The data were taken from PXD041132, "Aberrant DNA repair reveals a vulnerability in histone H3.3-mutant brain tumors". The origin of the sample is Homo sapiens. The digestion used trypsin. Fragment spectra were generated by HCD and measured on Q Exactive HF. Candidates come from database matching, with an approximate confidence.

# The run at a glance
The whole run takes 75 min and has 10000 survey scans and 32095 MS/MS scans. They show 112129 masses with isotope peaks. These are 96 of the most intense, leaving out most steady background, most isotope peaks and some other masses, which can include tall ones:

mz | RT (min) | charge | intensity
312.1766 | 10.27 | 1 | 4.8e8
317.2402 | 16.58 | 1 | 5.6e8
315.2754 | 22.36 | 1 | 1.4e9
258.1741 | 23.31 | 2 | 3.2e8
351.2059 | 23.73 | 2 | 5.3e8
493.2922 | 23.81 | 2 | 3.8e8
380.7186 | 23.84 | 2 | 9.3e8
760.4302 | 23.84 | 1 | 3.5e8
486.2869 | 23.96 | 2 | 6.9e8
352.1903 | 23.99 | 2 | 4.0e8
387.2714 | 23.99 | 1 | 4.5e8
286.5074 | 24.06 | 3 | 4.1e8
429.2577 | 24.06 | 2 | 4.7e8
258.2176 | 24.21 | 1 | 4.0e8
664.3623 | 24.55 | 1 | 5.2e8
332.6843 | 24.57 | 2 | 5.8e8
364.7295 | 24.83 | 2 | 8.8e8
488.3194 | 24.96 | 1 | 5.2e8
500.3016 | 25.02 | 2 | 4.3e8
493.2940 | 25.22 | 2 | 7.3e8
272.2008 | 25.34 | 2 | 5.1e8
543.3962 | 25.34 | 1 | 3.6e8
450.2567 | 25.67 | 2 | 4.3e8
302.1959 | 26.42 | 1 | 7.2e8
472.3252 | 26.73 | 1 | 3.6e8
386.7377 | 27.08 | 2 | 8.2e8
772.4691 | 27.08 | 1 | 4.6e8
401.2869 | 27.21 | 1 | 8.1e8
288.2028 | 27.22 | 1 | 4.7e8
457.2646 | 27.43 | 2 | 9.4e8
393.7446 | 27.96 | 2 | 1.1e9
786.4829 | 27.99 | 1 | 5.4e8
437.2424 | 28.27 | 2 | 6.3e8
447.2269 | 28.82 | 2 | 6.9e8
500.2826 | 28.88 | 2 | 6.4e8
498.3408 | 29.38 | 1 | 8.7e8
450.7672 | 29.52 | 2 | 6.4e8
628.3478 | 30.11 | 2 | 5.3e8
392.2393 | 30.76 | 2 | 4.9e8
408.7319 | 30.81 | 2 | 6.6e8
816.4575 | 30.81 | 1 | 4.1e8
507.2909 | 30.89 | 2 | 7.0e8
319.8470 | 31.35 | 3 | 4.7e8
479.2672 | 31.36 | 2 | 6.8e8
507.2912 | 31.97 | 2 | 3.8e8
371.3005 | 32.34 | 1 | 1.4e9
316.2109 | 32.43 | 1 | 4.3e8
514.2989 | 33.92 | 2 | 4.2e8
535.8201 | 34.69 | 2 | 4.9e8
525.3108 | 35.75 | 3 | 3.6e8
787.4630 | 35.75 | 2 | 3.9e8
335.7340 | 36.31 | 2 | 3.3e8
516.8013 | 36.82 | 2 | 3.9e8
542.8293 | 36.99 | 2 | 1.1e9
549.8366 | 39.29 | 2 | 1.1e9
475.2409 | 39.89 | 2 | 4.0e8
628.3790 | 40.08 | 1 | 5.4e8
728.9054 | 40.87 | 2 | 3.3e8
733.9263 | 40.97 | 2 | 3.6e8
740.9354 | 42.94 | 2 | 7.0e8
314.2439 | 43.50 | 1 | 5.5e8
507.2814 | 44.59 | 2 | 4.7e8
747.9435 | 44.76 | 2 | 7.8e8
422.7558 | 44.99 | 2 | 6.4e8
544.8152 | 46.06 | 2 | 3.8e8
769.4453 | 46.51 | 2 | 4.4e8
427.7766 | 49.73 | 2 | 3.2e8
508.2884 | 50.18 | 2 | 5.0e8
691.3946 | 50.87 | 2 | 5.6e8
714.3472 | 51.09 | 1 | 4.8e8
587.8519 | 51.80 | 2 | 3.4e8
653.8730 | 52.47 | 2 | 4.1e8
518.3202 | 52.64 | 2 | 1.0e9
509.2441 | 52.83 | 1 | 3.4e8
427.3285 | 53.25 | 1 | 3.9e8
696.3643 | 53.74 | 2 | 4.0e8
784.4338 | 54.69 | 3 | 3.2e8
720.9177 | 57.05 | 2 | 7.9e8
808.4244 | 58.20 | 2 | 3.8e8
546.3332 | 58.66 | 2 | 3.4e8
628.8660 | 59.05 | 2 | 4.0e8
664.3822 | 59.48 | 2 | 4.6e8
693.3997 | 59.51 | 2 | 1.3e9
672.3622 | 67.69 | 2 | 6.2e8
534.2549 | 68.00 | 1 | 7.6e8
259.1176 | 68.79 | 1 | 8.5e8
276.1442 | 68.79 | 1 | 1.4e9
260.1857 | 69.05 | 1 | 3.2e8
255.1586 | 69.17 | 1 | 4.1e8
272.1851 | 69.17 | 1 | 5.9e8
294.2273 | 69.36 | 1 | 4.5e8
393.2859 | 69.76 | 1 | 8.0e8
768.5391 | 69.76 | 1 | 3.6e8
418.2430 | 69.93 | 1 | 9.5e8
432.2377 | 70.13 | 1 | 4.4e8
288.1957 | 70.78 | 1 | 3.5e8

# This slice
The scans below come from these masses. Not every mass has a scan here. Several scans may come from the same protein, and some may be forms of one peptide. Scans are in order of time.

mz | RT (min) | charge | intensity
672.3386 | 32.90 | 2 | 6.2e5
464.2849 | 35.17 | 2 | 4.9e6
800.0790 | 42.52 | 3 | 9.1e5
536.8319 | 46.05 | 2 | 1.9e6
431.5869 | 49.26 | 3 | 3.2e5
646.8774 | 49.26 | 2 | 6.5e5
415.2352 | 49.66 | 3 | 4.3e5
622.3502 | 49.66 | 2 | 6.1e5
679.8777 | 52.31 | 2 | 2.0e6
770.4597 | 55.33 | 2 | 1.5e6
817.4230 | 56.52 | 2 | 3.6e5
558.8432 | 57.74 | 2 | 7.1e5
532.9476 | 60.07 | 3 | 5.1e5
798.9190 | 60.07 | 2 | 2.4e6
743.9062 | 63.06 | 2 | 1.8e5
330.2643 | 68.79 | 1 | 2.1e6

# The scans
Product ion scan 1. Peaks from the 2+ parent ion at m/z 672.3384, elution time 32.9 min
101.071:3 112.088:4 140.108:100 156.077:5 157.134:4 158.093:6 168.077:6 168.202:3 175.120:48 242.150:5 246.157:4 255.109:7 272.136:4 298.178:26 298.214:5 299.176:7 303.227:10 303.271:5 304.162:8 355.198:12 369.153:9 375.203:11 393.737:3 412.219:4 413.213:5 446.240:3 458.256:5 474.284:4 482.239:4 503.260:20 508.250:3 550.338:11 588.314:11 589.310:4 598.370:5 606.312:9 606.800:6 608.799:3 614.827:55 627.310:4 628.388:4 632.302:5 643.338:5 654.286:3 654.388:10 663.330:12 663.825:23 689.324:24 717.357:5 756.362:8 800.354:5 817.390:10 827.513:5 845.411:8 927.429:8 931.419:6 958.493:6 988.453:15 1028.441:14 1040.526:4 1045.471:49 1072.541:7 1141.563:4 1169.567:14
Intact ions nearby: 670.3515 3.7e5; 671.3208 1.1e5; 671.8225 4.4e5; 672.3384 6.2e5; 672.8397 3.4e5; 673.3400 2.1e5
What each peak is:
175.120	y1+ +R
304.162	y2+ +E
588.314	y5+ +GNL
717.357	y6+ +E
845.411	y7+ +Q
958.493	y8+ +L
1072.541	y9+ +N
614.827	y10++ +R
272.136	b2+ +DR
756.362	b6+
927.429	b8+ +GN
1040.526	b9+ +L
1169.567	b10+ +E
158.093	y1-NH3+
606.312	y10-NH3++
255.109	b2-NH3+
369.153	b3-NH3+
482.239	b4-NH3+
1141.563	a10+
663.330	parent-H2O++
663.825	parent-NH3++
101.071	imm(Q)
112.088	imm(R-NH3)
Plausible peptides:
  DRNLQEGNLER (confidence 99%)

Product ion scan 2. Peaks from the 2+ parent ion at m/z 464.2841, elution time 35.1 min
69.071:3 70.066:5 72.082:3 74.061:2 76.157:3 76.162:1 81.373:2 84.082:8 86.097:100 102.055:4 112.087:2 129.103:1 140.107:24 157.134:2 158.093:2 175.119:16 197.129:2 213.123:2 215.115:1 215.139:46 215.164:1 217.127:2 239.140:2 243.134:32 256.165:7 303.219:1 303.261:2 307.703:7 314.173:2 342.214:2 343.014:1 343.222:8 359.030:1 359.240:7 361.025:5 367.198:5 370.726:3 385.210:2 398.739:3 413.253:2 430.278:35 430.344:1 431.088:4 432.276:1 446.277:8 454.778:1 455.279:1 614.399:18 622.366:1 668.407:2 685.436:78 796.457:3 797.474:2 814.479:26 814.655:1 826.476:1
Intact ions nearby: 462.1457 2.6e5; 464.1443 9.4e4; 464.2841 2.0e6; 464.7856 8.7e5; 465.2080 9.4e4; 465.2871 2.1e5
What each peak is:
175.119	y1+ +R
359.240	y2+ +K(+56.03)
430.278	y3+ +A
614.399	y4+ +K(+56.03)
307.703	y4++
685.436	y5+ +A
343.222	y5++
814.479	y6+ +E
243.134	b2+ +IE
314.173	b3+ +A
158.093	y1-NH3+
342.214	y2-NH3+
413.253	y3-NH3+
668.407	y5-NH3+
398.739	y6-H2O++
215.139	a2+
455.279	parent-H2O++
256.165	internal-AK(+56.03)
367.198	internal-EAK(+56.03)-H2O
385.210	internal-EAK(+56.03)
86.097	imm(L/I)
102.055	imm(E)
112.087	imm(R-NH3)
Plausible peptides:
  IEAK(+56.03)AK(+56.03)R (confidence 90%)

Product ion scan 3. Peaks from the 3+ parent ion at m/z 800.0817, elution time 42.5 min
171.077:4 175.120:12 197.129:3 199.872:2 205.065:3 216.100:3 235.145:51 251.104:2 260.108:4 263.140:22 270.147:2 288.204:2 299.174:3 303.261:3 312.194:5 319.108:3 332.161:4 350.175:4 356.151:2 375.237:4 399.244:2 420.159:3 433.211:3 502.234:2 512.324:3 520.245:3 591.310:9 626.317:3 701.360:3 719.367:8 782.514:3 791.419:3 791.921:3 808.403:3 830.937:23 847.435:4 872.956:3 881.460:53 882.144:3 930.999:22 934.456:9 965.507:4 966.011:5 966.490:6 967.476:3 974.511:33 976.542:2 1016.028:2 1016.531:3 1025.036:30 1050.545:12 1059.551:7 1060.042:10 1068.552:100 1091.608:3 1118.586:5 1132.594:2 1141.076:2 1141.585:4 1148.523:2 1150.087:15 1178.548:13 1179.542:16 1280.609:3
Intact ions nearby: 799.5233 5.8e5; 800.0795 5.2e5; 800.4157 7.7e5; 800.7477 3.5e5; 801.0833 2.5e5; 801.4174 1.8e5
What each peak is:
175.120	y1+ +R
375.237	y3+ +VT
591.310	y5+ +SE
719.367	y6+ +Q
847.435	y7+ +Q
934.456	y8+ +S
1118.586	y9+ +K(+56.03)
830.937	y14++
881.460	y15++ +T
930.999	y16++ +V
974.511	y17++ +S
1025.036	y18++ +T
1068.552	y19++ +S
1150.087	y20++ +Y
263.140	b2+ +VY
350.175	b3+ +S
701.360	y6-H2O+
872.956	y15-NH3++
965.507	y17-H2O++
1016.028	y18-H2O++
1016.531	y18-NH3++
1059.551	y19-H2O++
1060.042	y19-NH3++
1141.076	y20-H2O++
1141.585	y20-NH3++
332.161	b3-H2O+
433.211	b4-H2O+
520.245	b5-H2O+
235.145	a2+
216.100	internal-SQ
251.104	internal-YS
966.011	y17-H2O++ 13C
Plausible peptides:
  VYSTSVTGSREIK(+56.03)SQQSEVTR (confidence 90%)

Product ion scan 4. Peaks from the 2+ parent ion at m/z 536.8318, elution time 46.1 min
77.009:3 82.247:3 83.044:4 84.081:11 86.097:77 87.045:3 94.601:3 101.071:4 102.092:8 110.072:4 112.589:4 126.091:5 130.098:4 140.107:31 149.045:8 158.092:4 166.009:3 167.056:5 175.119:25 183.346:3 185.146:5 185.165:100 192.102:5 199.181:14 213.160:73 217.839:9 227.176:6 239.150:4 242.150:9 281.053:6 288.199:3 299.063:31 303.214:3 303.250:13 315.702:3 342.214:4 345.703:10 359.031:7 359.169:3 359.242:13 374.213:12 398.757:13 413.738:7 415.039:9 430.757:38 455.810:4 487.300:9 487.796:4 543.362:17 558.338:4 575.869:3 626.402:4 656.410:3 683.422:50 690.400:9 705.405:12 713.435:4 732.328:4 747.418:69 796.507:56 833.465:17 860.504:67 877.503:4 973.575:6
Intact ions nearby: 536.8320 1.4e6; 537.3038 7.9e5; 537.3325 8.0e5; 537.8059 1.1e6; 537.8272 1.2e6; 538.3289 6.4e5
What each peak is:
175.119	y1+ +R
359.242	y2+ +K(+56.03)
543.362	y3+ +K(+56.03)
690.400	y4+ +M(+15.99)
345.703	y4++
747.418	y5+ +G
374.213	y5++
860.504	y6+ +L
430.757	y6++
487.300	y7++ +L
213.160	b2+ +VL
158.092	y1-NH3+
342.214	y2-NH3+
626.402	y4-CH4SO+
683.422	y5-CH4SO+
796.507	y6-CH4SO+
398.757	y6-CH4SO++
185.165	a2+
199.181	internal-LL-CO
227.176	internal-LL
86.097	imm(L/I)
Plausible peptides:
  VLLGM(+15.99)K(+56.03)K(+56.03)R (confidence 90%)

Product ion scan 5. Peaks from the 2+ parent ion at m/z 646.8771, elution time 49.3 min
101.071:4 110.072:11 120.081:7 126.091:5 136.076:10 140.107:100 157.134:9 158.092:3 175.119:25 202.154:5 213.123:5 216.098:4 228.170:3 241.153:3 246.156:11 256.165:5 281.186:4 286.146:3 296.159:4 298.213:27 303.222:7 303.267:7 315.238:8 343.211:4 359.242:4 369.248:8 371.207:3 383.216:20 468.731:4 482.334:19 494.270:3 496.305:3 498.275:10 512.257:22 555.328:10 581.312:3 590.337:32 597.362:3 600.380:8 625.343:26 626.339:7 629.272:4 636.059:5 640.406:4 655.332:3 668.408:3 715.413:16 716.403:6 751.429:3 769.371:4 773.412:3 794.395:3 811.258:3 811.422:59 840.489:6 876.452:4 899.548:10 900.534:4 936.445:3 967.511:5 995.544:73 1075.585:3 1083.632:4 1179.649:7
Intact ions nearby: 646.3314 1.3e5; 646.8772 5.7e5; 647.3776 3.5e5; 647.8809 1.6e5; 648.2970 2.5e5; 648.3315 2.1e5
What each peak is:
175.119	y1+ +R
246.156	y2+ +A
383.216	y3+ +H
512.257	y4+ +E
625.343	y5+ +L
811.422	y6+ +W
995.544	y7+ +K(+56.03)
498.275	y7++
590.337	y8++ +K(+56.03)
298.213	b2+ +IK(+56.03)
482.334	b3+ +K(+56.03)
668.408	b4+ +W
158.092	y1-NH3+
794.395	y6-NH3+
281.186	b2-NH3+
343.211	internal-K(+56.03)W-CO
369.248	internal-K(+56.03)K(+56.03)
371.207	internal-K(+56.03)W
555.328	internal-K(+56.03)K(+56.03)W
110.072	imm(H)
Plausible peptides:
  IK(+56.03)K(+56.03)WLEHAR (confidence 90%)

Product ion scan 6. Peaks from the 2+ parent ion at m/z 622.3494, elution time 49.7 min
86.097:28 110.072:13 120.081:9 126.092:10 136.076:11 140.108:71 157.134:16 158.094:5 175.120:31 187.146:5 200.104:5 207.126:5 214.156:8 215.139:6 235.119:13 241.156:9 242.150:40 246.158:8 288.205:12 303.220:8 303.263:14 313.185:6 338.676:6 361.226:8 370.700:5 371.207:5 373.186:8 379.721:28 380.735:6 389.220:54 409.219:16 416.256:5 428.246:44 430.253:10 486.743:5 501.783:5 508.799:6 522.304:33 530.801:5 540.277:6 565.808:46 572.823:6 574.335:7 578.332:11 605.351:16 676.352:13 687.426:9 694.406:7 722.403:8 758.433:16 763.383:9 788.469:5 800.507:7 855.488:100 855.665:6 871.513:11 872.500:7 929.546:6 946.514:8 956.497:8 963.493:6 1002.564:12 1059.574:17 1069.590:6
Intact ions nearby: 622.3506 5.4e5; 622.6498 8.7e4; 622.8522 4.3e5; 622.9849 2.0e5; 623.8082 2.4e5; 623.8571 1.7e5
What each peak is:
175.120	y1+ +R
246.158	y2+ +A
409.219	y3+ +Y
522.304	y4+ +I
758.433	y6+ +HV
379.721	y6++
855.488	y7+ +P
428.246	y7++
1002.564	y8+ +F
501.783	y8++
1059.574	y9+ +G
242.150	b2+ +K(+56.03)G
389.220	b3+ +F
722.403	b6+ +PHV
1069.590	b9+ +IYA
158.094	y1-NH3+
371.207	b3-H2O+
157.134	a1+
214.156	a2+
361.226	a3+
694.406	a6+
207.126	internal-PH-CO
235.119	internal-PH
86.097	imm(L/I)
110.072	imm(H)
120.081	imm(F)
136.076	imm(Y)
Plausible peptides:
  K(+56.03)GFPHVIYAR (confidence 85%)
  something else (confidence 15%)

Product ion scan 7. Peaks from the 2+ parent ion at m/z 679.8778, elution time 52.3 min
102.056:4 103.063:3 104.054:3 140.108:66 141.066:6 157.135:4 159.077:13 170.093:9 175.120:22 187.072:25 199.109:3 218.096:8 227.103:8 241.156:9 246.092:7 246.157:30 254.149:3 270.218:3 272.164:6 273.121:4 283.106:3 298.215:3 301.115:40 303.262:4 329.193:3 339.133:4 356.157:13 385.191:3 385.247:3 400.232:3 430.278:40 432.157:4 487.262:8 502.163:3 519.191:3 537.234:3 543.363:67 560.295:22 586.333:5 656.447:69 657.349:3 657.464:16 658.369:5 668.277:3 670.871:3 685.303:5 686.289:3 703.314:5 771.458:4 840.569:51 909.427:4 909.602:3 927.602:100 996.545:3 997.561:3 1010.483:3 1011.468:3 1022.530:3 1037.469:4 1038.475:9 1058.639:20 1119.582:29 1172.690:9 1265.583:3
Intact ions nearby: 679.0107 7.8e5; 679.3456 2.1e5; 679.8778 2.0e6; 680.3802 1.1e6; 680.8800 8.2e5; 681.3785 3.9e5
What each peak is:
175.120	y1+ +R
246.157	y2+ +A
430.278	y3+ +K(+56.03)
543.363	y4+ +L
656.447	y5+ +I
840.569	y6+ +K(+56.03)
927.602	y7+ +S
1058.639	y8+ +M
1172.690	y9+ +N
187.072	b2+ +GE
301.115	b3+ +N
432.157	b4+ +M
519.191	b5+ +S
703.314	b6+ +K(+56.03)
283.106	b3-H2O+
502.163	b5-NH3+
685.303	b6-H2O+
686.289	b6-NH3+
159.077	a2+
273.121	a3+
670.871	parent-H2O++
218.096	internal-NM-CO
246.092	internal-NM
254.149	internal-SK(+56.03)-H2O
270.218	internal-K(+56.03)I-CO
272.164	internal-SK(+56.03)
298.215	internal-K(+56.03)I
385.247	internal-SK(+56.03)I
102.056	imm(E)
104.054	imm(M)
Plausible peptides:
  GENMSK(+56.03)ILK(+56.03)AR (confidence 90%)

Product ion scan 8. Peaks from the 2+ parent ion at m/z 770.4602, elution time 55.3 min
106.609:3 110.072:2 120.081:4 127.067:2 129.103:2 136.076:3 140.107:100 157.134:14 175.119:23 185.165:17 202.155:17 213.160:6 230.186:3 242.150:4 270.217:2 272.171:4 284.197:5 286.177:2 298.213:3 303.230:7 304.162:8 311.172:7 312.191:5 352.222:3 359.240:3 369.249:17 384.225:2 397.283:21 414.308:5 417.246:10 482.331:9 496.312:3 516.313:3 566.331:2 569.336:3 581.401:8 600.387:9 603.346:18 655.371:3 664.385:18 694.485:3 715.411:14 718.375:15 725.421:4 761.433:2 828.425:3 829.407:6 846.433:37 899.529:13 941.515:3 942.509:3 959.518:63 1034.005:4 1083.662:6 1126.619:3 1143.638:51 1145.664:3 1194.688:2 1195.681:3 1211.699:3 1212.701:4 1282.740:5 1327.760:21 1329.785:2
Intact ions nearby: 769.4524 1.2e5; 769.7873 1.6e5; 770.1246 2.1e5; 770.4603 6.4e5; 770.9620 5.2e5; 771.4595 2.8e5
What each peak is:
175.119	y1+ +R
304.162	y2+ +E
417.246	y3+ +L
516.313	y4+ +V
603.346	y5+ +S
718.375	y6+ +D
846.433	y7+ +Q
959.518	y8+ +L
1143.638	y9+ +K(+56.03)
1327.760	y10+ +K(+56.03)
664.385	y10++
213.160	b2+ +LV
397.283	b3+ +K(+56.03)
581.401	b4+ +K(+56.03)
694.485	b5+ +L
828.425	y7-H2O+
829.407	y7-NH3+
941.515	y8-H2O+
1126.619	y9-NH3+
185.165	a2+
242.150	internal-LQ
270.217	internal-K(+56.03)L-CO
284.197	internal-VK(+56.03)
298.213	internal-K(+56.03)L
369.249	internal-K(+56.03)K(+56.03)
482.331	internal-K(+56.03)K(+56.03)L
Plausible peptides:
  LVK(+56.03)K(+56.03)LQDSVLER (confidence 90%)

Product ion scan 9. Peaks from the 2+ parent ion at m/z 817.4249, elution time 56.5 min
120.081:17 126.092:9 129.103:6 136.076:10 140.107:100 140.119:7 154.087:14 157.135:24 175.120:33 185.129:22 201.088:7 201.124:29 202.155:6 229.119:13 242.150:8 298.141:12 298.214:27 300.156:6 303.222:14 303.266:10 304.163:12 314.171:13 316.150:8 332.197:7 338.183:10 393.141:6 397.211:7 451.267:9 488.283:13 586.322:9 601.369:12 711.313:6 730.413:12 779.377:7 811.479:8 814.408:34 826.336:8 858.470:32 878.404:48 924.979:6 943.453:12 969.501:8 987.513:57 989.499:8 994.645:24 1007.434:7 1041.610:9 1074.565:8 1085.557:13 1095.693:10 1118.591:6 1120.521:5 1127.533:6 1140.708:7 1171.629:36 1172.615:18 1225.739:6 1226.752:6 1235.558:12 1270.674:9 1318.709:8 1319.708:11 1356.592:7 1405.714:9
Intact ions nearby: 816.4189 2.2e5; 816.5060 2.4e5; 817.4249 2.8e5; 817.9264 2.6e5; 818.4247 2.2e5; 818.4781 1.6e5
What each peak is:
175.120	y1+ +R
304.163	y2+ +E
488.283	y3+ +K(+56.03)
601.369	y4+ +L
730.413	y5+ +E
858.470	y6+ +Q
987.513	y7+ +E
1171.629	y8+ +K(+56.03)
586.322	y8++
1318.709	y9+ +F
229.119	b2+ +DL
316.150	b3+ +S
969.501	y7-H2O+
298.141	b3-H2O+
201.124	a2+
120.081	imm(F)
1319.708	y9+ 13C
Plausible peptides:
  DLSFK(+56.03)EQELK(+56.03)ER (confidence 90%)

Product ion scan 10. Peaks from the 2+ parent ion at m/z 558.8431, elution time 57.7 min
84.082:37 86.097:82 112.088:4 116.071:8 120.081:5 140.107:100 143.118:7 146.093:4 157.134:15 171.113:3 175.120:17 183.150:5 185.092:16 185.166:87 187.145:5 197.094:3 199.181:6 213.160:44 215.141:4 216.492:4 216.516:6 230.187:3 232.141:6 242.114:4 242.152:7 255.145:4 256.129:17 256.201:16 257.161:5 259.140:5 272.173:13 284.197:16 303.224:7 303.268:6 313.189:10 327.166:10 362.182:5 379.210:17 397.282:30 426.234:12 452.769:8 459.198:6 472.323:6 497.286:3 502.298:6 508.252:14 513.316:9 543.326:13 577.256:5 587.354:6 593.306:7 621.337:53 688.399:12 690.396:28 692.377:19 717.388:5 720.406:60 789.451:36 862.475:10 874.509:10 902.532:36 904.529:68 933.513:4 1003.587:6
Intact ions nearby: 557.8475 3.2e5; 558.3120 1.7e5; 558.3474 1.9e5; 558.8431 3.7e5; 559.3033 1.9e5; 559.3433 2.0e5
What each peak is:
175.120	y1+ +R
232.141	y2+ +G
379.210	y3+ +F
508.252	y4+ +E
621.337	y5+ +L
720.406	y6+ +V
904.529	y7+ +K(+56.03)
452.769	y7++
1003.587	y8+ +V
502.298	y8++
213.160	b2+ +LV
397.282	b3+ +K(+56.03)
362.182	y3-NH3+
185.166	a2+
256.201	internal-VK(+56.03)-CO
284.197	internal-VK(+56.03)
86.097	imm(L/I)
112.088	imm(R-NH3)
120.081	imm(F)
Plausible peptides:
  LVK(+56.03)VLEFGR (confidence 90%)

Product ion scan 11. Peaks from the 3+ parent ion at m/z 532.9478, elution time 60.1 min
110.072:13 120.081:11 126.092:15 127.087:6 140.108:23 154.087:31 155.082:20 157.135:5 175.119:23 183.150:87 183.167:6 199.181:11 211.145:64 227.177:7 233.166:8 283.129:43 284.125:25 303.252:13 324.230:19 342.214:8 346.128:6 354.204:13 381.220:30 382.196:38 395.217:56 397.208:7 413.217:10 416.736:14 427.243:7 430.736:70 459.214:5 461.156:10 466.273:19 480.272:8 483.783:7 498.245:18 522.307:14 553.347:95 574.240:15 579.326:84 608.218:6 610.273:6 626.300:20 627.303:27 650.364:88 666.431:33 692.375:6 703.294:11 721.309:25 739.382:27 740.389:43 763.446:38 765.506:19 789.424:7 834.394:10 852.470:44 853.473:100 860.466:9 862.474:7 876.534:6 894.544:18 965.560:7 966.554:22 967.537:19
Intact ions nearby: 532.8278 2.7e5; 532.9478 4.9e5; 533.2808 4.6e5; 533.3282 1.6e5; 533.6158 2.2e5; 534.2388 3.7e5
What each peak is:
175.119	y1+ +R
522.307	y3+ +YK(+56.03)
579.326	y4+ +G
650.364	y5+ +A
763.446	y6+ +L
876.534	y7+ +I
721.309	b6+
834.394	b7+ +I
342.214	y2-NH3+
703.294	b6-H2O+
233.166	a2+
346.128	internal-SEE
459.214	internal-SEEI
461.156	internal-DSEE
120.081	imm(F)
Plausible peptides:
  IFDSEEILAGYK(+56.03)R (confidence 90%)

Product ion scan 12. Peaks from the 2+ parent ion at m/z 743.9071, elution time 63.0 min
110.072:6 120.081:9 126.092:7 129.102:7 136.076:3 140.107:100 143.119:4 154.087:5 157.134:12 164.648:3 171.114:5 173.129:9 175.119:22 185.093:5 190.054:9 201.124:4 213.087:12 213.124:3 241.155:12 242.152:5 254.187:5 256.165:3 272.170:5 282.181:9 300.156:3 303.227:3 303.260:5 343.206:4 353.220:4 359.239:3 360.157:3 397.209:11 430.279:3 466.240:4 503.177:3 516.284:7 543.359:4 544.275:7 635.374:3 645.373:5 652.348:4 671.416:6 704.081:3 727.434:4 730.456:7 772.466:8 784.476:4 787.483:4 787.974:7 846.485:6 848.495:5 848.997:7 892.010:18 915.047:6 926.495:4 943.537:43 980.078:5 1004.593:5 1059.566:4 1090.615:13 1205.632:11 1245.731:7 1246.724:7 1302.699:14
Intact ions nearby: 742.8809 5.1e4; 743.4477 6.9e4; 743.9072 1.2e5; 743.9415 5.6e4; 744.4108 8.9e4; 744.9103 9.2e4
What each peak is:
175.119	y1+ +R
846.485	y7+
943.537	y8+ +P
1090.615	y9+ +F
1205.632	y10+ +D
282.181	b2+ +K(+56.03)P
397.209	b3+ +D
544.275	b4+ +F
343.206	y3-H2O+
157.134	a1+
254.187	a2+
516.284	a4+
360.157	internal-PDF
120.081	imm(F)
Plausible peptides:
  K(+56.03)PDFPSWLVVSR (confidence 90%)

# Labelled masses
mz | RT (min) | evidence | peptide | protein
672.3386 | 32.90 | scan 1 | DRNLQEGNLER | TMED1
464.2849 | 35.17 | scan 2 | IEAK(+56.03)AK(+56.03)R | EIF2B3
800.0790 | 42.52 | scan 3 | VYSTSVTGSREIK(+56.03)SQQSEVTR | SH3BGRL3
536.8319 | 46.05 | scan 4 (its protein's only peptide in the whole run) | VLLGM(+15.99)K(+56.03)K(+56.03)R | NUDT1 (rests on one peptide)
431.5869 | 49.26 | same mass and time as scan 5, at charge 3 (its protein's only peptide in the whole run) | IK(+56.03)K(+56.03)WLEHAR | ALDH4A1 (rests on one peptide)
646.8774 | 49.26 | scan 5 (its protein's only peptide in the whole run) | IK(+56.03)K(+56.03)WLEHAR | ALDH4A1 (rests on one peptide)
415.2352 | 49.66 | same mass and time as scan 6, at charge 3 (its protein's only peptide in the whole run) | K(+56.03)GFPHVIYAR | SMAD4 (rests on one peptide)
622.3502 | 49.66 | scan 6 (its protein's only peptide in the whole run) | K(+56.03)GFPHVIYAR | SMAD4 (rests on one peptide)
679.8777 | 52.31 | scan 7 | GENMSK(+56.03)ILK(+56.03)AR | NARS1
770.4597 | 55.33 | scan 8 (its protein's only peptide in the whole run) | LVK(+56.03)K(+56.03)LQDSVLER | GOLPH3L (rests on one peptide)
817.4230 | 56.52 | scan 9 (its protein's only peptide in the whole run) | DLSFK(+56.03)EQELK(+56.03)ER | MAP3K20 (rests on one peptide)
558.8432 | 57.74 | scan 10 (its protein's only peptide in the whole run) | LVK(+56.03)VLEFGR | NOP14 (rests on one peptide)
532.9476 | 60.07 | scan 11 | IFDSEEILAGYK(+56.03)R | NARS1
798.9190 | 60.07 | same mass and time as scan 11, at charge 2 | IFDSEEILAGYK(+56.03)R | NARS1
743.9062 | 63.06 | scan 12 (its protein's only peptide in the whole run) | K(+56.03)PDFPSWLVVSR | NEMP2 (rests on one peptide)
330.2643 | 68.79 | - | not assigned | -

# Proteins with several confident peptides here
- Scans 7 and 11: 2 peptides of Asparagine--tRNA ligase, cytoplasmic (NARS1, O43776). These scans cover residues 239-249 and 479-491 of its 548 residues.